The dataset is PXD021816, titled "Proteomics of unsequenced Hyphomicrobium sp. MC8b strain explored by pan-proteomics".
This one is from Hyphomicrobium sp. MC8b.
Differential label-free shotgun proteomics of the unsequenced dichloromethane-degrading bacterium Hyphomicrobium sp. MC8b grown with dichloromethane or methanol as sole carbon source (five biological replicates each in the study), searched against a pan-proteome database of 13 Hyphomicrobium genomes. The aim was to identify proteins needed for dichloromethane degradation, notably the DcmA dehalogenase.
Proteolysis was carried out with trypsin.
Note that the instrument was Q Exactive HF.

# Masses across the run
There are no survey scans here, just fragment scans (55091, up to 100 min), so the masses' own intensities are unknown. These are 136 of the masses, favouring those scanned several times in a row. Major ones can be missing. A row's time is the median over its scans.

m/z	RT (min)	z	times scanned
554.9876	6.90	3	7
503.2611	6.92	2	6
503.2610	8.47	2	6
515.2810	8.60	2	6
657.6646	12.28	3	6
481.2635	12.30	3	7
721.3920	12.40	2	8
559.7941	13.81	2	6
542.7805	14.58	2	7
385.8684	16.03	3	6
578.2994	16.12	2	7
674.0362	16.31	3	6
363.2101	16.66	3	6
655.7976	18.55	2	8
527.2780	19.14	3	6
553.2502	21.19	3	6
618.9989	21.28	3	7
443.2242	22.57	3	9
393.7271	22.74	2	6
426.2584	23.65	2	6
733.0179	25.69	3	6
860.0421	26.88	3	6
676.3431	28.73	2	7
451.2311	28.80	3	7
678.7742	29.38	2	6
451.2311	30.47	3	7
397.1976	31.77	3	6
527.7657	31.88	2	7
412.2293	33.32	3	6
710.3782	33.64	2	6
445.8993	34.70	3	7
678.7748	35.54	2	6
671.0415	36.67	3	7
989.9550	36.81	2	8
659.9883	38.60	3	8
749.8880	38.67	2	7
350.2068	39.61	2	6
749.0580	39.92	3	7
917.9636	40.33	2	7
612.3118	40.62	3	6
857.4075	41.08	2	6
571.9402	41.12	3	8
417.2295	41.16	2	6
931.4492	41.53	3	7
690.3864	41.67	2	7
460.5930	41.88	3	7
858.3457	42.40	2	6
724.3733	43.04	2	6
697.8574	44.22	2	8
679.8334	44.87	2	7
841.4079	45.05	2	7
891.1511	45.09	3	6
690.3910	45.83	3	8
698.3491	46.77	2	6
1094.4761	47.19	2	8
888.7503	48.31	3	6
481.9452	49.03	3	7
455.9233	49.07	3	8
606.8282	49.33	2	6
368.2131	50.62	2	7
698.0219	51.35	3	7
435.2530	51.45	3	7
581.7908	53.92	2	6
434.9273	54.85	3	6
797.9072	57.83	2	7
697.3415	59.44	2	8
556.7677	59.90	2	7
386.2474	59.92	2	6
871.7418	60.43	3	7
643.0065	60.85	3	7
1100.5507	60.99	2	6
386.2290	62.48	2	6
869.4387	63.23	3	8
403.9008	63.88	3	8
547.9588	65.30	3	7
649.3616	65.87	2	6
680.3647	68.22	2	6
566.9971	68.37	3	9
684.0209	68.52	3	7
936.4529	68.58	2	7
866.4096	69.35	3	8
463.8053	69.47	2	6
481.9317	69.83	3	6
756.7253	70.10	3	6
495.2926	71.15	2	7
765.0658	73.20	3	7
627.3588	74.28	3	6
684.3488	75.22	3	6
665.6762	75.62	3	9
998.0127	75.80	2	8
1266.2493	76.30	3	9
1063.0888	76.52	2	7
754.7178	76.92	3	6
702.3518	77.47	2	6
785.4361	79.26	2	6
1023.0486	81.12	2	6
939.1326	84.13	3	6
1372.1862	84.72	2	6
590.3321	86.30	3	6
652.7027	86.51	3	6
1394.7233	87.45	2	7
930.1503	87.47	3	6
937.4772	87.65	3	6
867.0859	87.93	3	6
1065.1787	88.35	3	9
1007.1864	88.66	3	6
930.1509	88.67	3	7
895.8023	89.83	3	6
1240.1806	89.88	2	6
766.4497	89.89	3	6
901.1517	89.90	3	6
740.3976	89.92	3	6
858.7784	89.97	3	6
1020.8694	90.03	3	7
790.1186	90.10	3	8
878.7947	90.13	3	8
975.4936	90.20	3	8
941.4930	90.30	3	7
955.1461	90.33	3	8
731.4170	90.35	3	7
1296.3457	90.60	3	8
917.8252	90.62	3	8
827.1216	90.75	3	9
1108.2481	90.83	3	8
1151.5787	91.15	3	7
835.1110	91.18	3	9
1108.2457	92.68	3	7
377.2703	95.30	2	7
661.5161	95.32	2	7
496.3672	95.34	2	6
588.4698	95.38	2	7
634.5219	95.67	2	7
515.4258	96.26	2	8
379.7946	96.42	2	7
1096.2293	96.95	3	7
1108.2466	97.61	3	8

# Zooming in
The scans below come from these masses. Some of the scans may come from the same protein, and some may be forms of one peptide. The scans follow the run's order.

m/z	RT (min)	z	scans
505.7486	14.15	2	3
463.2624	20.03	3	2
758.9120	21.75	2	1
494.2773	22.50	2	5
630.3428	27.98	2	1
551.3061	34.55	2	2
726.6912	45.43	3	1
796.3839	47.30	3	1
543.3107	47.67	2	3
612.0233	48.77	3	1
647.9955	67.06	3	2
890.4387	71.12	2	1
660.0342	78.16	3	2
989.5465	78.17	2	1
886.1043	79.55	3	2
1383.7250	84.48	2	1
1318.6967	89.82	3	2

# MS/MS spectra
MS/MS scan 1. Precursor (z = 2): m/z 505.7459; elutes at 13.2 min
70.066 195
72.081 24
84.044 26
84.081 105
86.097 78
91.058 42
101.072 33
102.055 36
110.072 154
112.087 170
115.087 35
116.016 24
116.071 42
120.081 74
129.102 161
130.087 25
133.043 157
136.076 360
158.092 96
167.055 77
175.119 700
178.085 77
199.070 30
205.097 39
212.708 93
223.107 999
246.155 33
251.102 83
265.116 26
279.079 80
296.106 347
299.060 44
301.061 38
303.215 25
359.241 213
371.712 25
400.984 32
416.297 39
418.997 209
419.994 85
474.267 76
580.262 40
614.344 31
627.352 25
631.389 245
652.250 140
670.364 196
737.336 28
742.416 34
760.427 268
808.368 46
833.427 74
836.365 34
Leading candidate: C(cam)YGRDLAR
Confidence: good, 95%
Close rivals: none
Ions assigned: 86.10 [immonium L/I], 112.09 [immonium R-NH3], 133.04 [a1], 136.08 [immonium Y], 158.09 [y1-NH3], 175.12 [y1], 246.16 [y2], 296.11 [a2], 359.24 [y3], 474.27 [y4], 652.25 [b5], 670.36 [y6-NH3], 833.43 [y7-NH3], 836.37 [b7]

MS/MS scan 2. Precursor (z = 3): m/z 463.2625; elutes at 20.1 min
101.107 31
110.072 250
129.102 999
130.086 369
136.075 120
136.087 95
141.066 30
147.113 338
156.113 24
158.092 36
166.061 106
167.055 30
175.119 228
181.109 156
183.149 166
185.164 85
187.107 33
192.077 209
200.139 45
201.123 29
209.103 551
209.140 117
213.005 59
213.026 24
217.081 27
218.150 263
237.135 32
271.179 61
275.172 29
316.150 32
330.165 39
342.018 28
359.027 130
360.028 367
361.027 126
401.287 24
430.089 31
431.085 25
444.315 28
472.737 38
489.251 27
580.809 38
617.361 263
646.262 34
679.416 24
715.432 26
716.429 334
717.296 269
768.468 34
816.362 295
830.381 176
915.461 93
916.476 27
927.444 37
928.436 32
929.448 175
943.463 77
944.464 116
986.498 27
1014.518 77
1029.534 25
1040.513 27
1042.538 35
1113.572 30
Leading candidate: KVAMQRDDLIAK
Confidence: good, 90%
Close rivals: none
Ions assigned: 101.11 [a1], 129.10 [y1-H2O], 130.09 [y1-NH3], 147.11 [y1], 200.14 [y2-H2O], 201.12 [y2-NH3], 218.15 [y2], 444.32 [y4], 472.74 [b8^2], 580.81 [y10^2], 927.44 [b8-NH3], 944.46 [b8], 1040.51 [b9-NH3]

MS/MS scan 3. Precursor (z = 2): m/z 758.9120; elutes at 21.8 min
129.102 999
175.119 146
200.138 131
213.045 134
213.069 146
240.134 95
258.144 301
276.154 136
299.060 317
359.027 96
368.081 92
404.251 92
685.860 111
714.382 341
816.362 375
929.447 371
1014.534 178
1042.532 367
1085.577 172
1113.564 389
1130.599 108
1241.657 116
Leading candidate: VAMQRDDLIAKEK
Confidence: good, 95%
Close rivals: none
Ions assigned: 129.10 [y1-H2O], 200.14 [int AK], 258.14 [y2-H2O], 276.15 [y2], 404.25 [y3], 685.86 [b12^2], 816.36 [b7], 929.45 [b8], 1014.53 [a9], 1042.53 [b9], 1085.58 [a10], 1113.56 [b10], 1241.66 [b11]

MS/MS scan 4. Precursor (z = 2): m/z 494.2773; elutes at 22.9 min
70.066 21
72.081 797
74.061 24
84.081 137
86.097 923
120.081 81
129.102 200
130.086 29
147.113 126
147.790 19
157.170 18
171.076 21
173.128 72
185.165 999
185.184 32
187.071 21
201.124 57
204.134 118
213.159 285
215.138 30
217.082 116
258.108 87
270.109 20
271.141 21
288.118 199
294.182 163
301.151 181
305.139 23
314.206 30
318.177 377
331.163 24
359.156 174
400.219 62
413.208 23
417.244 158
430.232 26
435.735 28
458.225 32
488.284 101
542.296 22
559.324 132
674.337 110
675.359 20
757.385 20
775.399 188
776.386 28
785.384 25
Leading candidate: VLTDAAVNGK
Confidence: firm, 99%
Close rivals: none
Ions assigned: 72.08 [immonium V], 74.06 [immonium T], 84.08 [immonium K-NH3], 86.10 [immonium L/I], 129.10 [y1-H2O], 130.09 [y1-NH3], 147.11 [y1], 185.17 [a2], 187.07 [int DA], 204.13 [y2], 213.16 [b2], 215.14 [int LT], 217.08 [int TD], 258.11 [int DAA], 270.11 [int TDA-H2O], 271.14 [int VNG], 288.12 [int TDA], 301.15 [y3-NH3], 314.21 [b3], 318.18 [y3], 359.16 [int TDAA], 400.22 [y4-NH3], 417.24 [y4], 435.74 [y9-H2O^2], 488.28 [y5], 542.30 [y6-NH3], 559.32 [y6], 674.34 [y7], 757.39 [y8-H2O], 775.40 [y8]

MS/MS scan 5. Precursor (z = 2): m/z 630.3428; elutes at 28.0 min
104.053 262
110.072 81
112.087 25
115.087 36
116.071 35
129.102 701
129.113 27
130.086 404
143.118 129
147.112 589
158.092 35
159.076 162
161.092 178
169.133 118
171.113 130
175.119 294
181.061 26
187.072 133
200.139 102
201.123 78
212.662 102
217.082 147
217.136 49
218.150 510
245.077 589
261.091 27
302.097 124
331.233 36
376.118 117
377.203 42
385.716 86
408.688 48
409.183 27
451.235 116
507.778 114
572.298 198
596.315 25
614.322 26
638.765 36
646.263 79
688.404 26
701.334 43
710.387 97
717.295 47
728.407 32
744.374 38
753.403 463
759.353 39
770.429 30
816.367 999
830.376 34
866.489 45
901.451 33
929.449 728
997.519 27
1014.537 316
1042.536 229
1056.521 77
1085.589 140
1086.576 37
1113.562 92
Relative to scan 2, the neutral mass is about 128.09 Da lighter. The peaks in common include that scan's y1 and y2. Shifted by that mass, divided by the ion's charge: that scan's b8 to 816.37 (b7 here), b8^2 to 408.69 (b7^2 here).
Leading candidate: VAMQRDDLIAK
Confidence: firm, 98%
Close rivals: none
Ions assigned: 104.05 [immonium M], 112.09 [immonium R-NH3], 129.10 [y1-H2O], 129.11 [immonium R], 130.09 [y1-NH3], 143.12 [a2], 147.11 [y1], 171.11 [b2], 200.14 [y2-H2O], 201.12 [y2-NH3], 218.15 [y2], 331.23 [y3], 408.69 [b7^2], 572.30 [y10-NH3^2], 701.33 [b6], 816.37 [b7], 901.45 [a8], 929.45 [b8], 1014.54 [a9], 1042.54 [b9], 1113.56 [b10]

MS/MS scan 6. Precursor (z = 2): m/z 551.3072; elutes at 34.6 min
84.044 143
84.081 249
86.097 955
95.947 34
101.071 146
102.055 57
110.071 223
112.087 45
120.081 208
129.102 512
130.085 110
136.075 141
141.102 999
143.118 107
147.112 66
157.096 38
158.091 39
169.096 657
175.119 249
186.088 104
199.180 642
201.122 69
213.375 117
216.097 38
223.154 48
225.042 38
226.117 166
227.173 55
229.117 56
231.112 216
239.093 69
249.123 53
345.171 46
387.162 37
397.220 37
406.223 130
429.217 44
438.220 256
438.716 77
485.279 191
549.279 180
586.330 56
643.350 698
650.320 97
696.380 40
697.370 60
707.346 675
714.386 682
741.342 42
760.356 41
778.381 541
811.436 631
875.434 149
Leading candidate: LIPAGTGGM(ox)LR
Confidence: firm, 99%
Close rivals: none
Ions assigned: 86.10 [immonium L/I], 112.09 [immonium R-NH3], 158.09 [y1-NH3], 175.12 [y1], 199.18 [a2], 216.10 [int GTG], 226.12 [int PAG], 227.17 [b2], 345.17 [y7-H2O^2], 406.22 [y9-CH4SO^2], 429.22 [y9-H2O^2], 438.22 [y9^2], 485.28 [y5-CH4SO], 549.28 [y5], 586.33 [y6-CH4SO], 643.35 [y7-CH4SO], 650.32 [y6], 707.35 [y7], 714.39 [y8-CH4SO], 778.38 [y8], 811.44 [y9-CH4SO], 875.43 [y9]

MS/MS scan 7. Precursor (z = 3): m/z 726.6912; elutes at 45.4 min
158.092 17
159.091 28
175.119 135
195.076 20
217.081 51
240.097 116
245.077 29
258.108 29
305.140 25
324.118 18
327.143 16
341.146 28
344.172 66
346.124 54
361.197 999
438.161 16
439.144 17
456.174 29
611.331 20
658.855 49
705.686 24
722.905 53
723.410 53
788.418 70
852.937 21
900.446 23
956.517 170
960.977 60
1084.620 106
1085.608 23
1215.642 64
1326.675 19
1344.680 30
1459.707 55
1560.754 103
Leading candidate: EQTDEMKGTSNRVIVD(me)WR
Confidence: speculative, 25%
Close rivals: EQTDEMKGTSNR(me)VIVDWR (speculative, 15%)
The doubt is over which residue is modified.
Ions assigned under the best match: 158.09 [y1-NH3], 159.09 [immonium W], 175.12 [y1], 217.08 [int TD], 240.10 [b2-H2O], 245.08 [int DE], 258.11 [b2], 341.15 [b3-H2O], 344.17 [y2-NH3], 346.12 [int TDE], 361.20 [y2], 456.17 [b4-H2O], 658.86 [y11^2], 722.91 [y12^2], 723.41 [y12^2 iso1], 788.42 [y13^2], 852.94 [y14^2], 960.98 [y16^2]

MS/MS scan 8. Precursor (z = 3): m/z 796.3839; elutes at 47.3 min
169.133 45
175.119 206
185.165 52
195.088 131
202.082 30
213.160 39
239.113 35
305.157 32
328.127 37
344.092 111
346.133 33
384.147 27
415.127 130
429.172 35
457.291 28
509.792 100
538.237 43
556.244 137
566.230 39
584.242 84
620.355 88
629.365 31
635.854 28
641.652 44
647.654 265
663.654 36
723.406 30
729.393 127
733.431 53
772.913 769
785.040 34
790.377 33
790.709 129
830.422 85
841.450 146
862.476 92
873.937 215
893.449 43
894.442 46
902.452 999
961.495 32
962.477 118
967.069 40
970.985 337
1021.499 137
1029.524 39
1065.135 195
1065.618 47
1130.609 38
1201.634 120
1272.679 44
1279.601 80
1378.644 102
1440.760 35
Leading candidate: no peptide assigned

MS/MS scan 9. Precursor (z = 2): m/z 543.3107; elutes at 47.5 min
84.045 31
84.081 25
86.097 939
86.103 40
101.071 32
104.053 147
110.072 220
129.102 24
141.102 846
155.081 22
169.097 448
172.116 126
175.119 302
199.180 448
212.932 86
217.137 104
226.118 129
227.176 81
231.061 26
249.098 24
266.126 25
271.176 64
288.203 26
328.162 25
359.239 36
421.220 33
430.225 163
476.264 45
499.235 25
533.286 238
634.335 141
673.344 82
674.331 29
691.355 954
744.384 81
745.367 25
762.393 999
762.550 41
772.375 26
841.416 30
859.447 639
Against scan 6, this peptide measures about 15.99 Da lighter. Shared peaks include scan 6's b2 and y1. Shifted by that mass: that scan's y5 to 533.29, y6 to 634.34, y7 to 691.36, y8 to 762.39, y9 to 859.45.
Leading candidate: LIPAGTGGMLR
Confidence: firm, 99%
Close rivals: none
Ions assigned: 86.10 [immonium L/I], 104.05 [immonium M], 141.10 [int PA-CO], 169.10 [int PA], 175.12 [y1], 199.18 [a2], 226.12 [int PAG], 227.18 [b2], 271.18 [y2-NH3], 288.20 [y2], 421.22 [y9-H2O^2], 430.23 [y9^2], 476.26 [y4], 533.29 [y5], 634.34 [y6], 673.34 [y7-H2O], 674.33 [y7-NH3], 691.36 [y7], 744.38 [y8-H2O], 745.37 [y8-NH3], 762.39 [y8], 859.45 [y9]

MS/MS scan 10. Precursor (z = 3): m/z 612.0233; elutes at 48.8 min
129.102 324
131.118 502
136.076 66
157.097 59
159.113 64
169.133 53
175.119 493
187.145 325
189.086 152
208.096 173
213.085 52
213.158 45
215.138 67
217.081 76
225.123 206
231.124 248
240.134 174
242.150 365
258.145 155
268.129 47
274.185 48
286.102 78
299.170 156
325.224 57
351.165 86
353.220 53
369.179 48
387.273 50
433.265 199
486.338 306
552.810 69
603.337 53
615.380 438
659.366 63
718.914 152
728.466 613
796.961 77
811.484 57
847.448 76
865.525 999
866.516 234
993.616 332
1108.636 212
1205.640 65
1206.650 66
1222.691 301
Leading candidate: LQGVTINDKHIEVIVR
Confidence: firm, 99%
Close rivals: none
Ions assigned: 129.10 [int GV-CO], 157.10 [int GV], 175.12 [y1], 187.15 [int TI-CO], 213.16 [int VI], 215.14 [int TI], 225.12 [b2-NH3], 240.13 [int GVT-H2O], 242.15 [b2], 258.15 [int GVT], 274.19 [y2], 299.17 [b3], 387.27 [y3], 433.27 [y7^2], 486.34 [y4], 603.34 [y10-NH3^2], 615.38 [y5], 718.91 [y12^2], 728.47 [y6], 796.96 [y14^2], 865.53 [y7], 993.62 [y8], 1108.64 [y9], 1222.69 [y10]

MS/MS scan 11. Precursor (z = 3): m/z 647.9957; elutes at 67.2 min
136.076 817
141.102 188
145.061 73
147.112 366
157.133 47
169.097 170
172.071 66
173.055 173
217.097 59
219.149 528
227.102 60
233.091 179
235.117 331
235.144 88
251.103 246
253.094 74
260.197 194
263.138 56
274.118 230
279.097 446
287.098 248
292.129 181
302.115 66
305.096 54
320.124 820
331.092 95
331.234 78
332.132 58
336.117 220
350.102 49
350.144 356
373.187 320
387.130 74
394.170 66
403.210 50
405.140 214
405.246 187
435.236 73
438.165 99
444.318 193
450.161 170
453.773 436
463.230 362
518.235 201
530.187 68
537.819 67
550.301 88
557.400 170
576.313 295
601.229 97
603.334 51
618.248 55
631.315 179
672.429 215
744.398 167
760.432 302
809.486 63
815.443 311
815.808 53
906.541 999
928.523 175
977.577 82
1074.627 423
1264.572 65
Leading candidate: GDFVYDGNPAPHDILAIK
Confidence: firm, 99%
Close rivals: none
Ions assigned: 136.08 [immonium Y], 141.10 [int PA-CO], 145.06 [a2], 147.11 [y1], 169.10 [int PA], 172.07 [int GN], 173.06 [b2], 235.12 [int PH], 235.14 [int VY-CO], 251.10 [int YD-CO], 253.09 [int HD], 260.20 [y2], 263.14 [int VY], 279.10 [int YD], 287.10 [int DGN], 292.13 [a3], 302.12 [b3-H2O], 320.12 [b3], 331.23 [y3], 336.12 [int YDG], 350.14 [int PHD], 403.21 [int PAPH], 405.25 [y7^2], 444.32 [y4], 450.16 [int YDGN], 453.77 [y8^2], 463.23 [int PHDI], 518.24 [int PAPHD], 537.82 [y10^2], 557.40 [y5], 576.31 [int PHDIL], 631.32 [int PAPHDI], 672.43 [y6], 809.49 [y7], 906.54 [y8], 977.58 [y9], 1074.63 [y10]

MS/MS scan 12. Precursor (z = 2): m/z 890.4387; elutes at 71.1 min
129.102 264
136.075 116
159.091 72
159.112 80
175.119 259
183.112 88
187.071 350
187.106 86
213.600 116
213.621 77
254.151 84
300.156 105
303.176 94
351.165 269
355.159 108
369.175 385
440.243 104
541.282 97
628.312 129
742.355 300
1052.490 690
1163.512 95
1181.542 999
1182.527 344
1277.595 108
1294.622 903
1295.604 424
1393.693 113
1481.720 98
Leading candidate: EGLSVLEYFNSTHGAR
Confidence: firm, 99%
Close rivals: none
Ions assigned: 136.08 [immonium Y], 159.11 [int SV-CO], 175.12 [y1], 187.07 [b2], 187.11 [int SV], 300.16 [b3], 303.18 [y3], 369.18 [b4-H2O], 440.24 [y4], 541.28 [y5], 628.31 [y6], 742.36 [y7], 1052.49 [y9], 1163.51 [y10-H2O], 1181.54 [y10], 1277.60 [y11-NH3], 1294.62 [y11], 1393.69 [y12]

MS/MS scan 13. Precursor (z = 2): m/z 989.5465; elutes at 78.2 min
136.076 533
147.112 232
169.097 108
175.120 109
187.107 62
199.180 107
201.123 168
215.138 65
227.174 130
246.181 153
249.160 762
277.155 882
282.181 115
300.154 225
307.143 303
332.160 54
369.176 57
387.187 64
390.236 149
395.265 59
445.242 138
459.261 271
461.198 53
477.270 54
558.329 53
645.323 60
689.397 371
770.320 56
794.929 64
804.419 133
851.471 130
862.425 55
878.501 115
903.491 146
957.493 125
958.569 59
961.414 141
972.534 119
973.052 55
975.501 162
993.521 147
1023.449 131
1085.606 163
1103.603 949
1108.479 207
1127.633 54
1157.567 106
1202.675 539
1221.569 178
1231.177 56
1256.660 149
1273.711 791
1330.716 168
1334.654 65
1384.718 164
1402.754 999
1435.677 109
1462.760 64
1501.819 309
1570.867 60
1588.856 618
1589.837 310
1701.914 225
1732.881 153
Leading candidate: YLLSVEAVLSVDRGTEVK
Confidence: firm, 99%
Close rivals: none
Ions assigned: 136.08 [immonium Y], 147.11 [y1], 169.10 [int SV-H2O], 187.11 [int SV], 199.18 [int LL-CO], 201.12 [int LS], 227.17 [int LL], 246.18 [y2], 249.16 [a2], 277.16 [b2], 300.15 [int VEA], 387.19 [int SVEA], 390.24 [b3], 459.26 [b4-H2O], 477.27 [b4], 558.33 [b5-H2O], 689.40 [y6], 794.93 [y15^2], 804.42 [y7], 851.47 [y16^2], 903.49 [y8], 1103.60 [y10], 1202.68 [y11], 1273.71 [y12], 1402.75 [y13], 1501.82 [y14], 1588.86 [y15]

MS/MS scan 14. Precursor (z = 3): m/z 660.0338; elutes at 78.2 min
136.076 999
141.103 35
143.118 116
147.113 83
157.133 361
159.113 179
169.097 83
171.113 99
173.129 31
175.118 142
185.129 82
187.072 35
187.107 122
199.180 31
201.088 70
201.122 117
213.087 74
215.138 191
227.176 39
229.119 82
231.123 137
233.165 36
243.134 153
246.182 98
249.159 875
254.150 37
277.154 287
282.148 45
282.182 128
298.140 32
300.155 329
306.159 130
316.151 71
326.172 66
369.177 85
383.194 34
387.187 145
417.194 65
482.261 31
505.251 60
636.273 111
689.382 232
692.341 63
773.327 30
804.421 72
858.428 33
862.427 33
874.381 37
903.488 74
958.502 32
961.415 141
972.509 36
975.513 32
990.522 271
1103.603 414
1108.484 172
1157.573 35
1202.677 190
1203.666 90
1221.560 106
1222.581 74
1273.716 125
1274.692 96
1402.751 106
The same neutral mass as scan 13, at another charge and at about the same time. The peaks in common include scan 13's y1, y2, y7, y8, y10, y11, y12 and y13.
Leading candidate: YLLSVEAVLSVDRGTEVK
Confidence: firm, 99%
Close rivals: none
Ions assigned: 136.08 [immonium Y], 143.12 [int AV-CO], 147.11 [y1], 159.11 [int SV-CO], 169.10 [int SV-H2O], 171.11 [int AV], 173.13 [int LS-CO], 187.11 [int SV], 199.18 [int LL-CO], 201.09 [int EA], 201.12 [int LS], 227.18 [int LL], 229.12 [int VE], 246.18 [y2], 249.16 [a2], 277.15 [b2], 298.14 [int SVE-H2O], 300.16 [int VEA], 316.15 [int SVE], 387.19 [int SVEA], 804.42 [y7], 903.49 [y8], 972.51 [y9-H2O], 990.52 [y9], 1103.60 [y10], 1202.68 [y11], 1273.72 [y12], 1402.75 [y13]

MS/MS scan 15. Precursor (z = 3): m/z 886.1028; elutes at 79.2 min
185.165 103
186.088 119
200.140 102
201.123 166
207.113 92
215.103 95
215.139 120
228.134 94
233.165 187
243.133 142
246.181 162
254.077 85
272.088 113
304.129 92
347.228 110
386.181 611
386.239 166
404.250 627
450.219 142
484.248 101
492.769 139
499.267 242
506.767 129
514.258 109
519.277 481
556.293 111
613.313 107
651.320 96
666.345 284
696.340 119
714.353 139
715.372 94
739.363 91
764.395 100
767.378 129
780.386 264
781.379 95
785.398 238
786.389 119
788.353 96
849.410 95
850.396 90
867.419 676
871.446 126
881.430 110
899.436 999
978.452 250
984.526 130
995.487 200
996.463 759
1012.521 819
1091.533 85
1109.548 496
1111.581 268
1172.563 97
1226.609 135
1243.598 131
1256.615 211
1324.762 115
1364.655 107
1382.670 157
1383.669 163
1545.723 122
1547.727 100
Leading candidate: TFHIGGTANLVDSSFIESNFN(deam)GTVK
Confidence: firm, 99%
Close rivals: none
Ions assigned: 186.09 [int AN], 200.14 [int NL-CO], 201.12 [int TV], 215.10 [int VD], 215.14 [int IE-CO], 228.13 [int NL], 243.13 [int IE], 246.18 [y2], 347.23 [y3], 386.18 [b3], 386.24 [y4-H2O], 404.25 [y4], 450.22 [b9^2], 499.27 [b4], 506.77 [b10^2], 519.28 [y5], 556.29 [b5], 613.31 [b6], 666.35 [y6], 696.34 [b7-H2O], 714.35 [b7], 767.38 [b8-H2O], 780.39 [y7], 785.40 [b8], 849.41 [y8-H2O], 850.40 [y8-NH3], 867.42 [y8], 871.45 [a9], 881.43 [b9-H2O], 899.44 [b9], 978.45 [y9-H2O], 984.53 [a10], 995.49 [b10-NH3], 996.46 [y9], 1012.52 [b10], 1091.53 [y10-H2O], 1109.55 [y10], 1111.58 [b11], 1226.61 [b12], 1256.62 [y11], 1382.67 [b14-H2O], 1383.67 [b14-NH3], 1545.72 [y14], 1547.73 [b15]

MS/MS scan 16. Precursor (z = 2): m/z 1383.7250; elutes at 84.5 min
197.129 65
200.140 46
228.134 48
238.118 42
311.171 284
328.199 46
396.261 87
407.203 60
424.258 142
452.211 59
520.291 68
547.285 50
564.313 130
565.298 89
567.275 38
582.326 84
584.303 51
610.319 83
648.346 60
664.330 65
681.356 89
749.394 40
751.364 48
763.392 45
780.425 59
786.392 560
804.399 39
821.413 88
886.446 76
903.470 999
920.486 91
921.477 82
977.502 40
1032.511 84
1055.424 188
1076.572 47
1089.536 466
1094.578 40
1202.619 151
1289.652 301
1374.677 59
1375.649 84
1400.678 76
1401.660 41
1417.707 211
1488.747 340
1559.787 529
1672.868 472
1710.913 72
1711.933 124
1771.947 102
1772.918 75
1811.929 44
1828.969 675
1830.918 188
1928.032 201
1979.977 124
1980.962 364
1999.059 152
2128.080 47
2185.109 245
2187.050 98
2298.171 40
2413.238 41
Leading candidate: GTPVNIGEAVGVIAAQSIGEPGTQLTMR
Confidence: firm, 99%
Close rivals: none
Ions assigned: 197.13 [int PV], 228.13 [a3], 238.12 [b3-H2O], 311.17 [int PVN], 407.20 [y3], 424.26 [int PVNI], 452.21 [b5-NH3], 520.29 [y4], 564.31 [b6-H2O], 565.30 [b6-NH3], 582.33 [b6], 610.32 [int PVNIGE], 648.35 [y5], 749.39 [y6], 751.36 [b8-NH3], 821.41 [b9-H2O], 886.45 [y8-NH3], 903.47 [y8], 920.49 [b10-H2O], 921.48 [b10-NH3], 977.50 [b11-H2O], 1032.51 [y9], 1076.57 [b12-H2O], 1089.54 [y10], 1094.58 [b12], 1202.62 [y11], 1289.65 [y12], 1400.68 [y13-NH3], 1417.71 [y13], 1488.75 [y14], 1559.79 [y15], 1672.87 [y16], 1771.95 [y17], 1811.93 [y18-NH3], 1828.97 [y18], 1928.03 [y19], 1999.06 [y20], 2128.08 [y21], 2185.11 [y22], 2298.17 [y23]

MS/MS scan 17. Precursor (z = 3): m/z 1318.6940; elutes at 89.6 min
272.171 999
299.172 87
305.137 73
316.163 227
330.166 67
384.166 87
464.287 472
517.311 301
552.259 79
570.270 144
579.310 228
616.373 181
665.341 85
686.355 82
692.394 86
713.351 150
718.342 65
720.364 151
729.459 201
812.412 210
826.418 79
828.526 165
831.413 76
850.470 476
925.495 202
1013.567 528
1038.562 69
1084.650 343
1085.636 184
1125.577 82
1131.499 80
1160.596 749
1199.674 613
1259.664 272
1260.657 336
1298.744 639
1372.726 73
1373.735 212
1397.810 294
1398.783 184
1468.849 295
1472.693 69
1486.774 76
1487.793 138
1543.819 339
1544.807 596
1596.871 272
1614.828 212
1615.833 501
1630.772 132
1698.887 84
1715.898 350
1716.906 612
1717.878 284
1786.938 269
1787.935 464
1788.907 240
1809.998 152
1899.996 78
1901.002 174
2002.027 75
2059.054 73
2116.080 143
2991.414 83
Leading candidate: LVDVAQDAIISEVDC(cam)GTDAGINVQAVVDAGQVIVSLAAR via the M+2 peak
Confidence: good, 90%
Close rivals: none
Ions assigned: 299.17 [int VAQ], 330.17 [int ISE], 517.31 [y5], 616.37 [y6], 729.46 [y7], 812.41 [b8], 828.53 [y8], 925.50 [b9], 1084.65 [y11], 1199.67 [y12], 1298.74 [y13], 1397.81 [y14], 1468.85 [y15], 1810.00 [y18]

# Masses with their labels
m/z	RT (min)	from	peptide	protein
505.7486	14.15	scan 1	C(cam)YGRDLAR	rpoC
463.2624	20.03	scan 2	KVAMQRDDLIAK	rpoC
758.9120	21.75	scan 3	VAMQRDDLIAKEK	rpoC
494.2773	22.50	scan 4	VLTDAAVNGK	rpoC
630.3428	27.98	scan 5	VAMQRDDLIAK	rpoC
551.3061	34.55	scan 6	LIPAGTGGM(ox)LR	rpoC
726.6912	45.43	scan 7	EQTDEMKGTSNRVIVD(me)WR (only a guess)	rpoC, if the peptide is right
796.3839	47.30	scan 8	unassigned	-
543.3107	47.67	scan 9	LIPAGTGGMLR	rpoC
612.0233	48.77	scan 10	LQGVTINDKHIEVIVR	rpoC
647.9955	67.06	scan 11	GDFVYDGNPAPHDILAIK	rpoC
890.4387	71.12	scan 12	EGLSVLEYFNSTHGAR	rpoC
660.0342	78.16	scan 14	YLLSVEAVLSVDRGTEVK	rpoC
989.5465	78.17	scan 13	YLLSVEAVLSVDRGTEVK	rpoC
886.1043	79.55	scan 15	TFHIGGTANLVDSSFIESNFN(deam)GTVK	rpoC
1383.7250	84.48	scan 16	GTPVNIGEAVGVIAAQSIGEPGTQLTMR	rpoC
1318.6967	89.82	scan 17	LVDVAQDAIISEVDC(cam)GTDAGINVQAVVDAGQVIVSLAAR via the M+2 peak	rpoC

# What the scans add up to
- Scans 1, 2, 3, 4, 5, 6, 9, 10, 11, 12, 13, 14, 15, 16 and 17: 13 peptides of DNA-directed RNA polymerase subunit beta' (rpoC, A0A1I7ND08, Hyphomicrobium facile). These scans cover residues 761-776, 796-834, 894-954, 1092-1109, 1201-1218, 1237-1252, 1325-1334, 1350-1360 and 1364-1377 of its 1406 residues. Scan 7 may belong here too.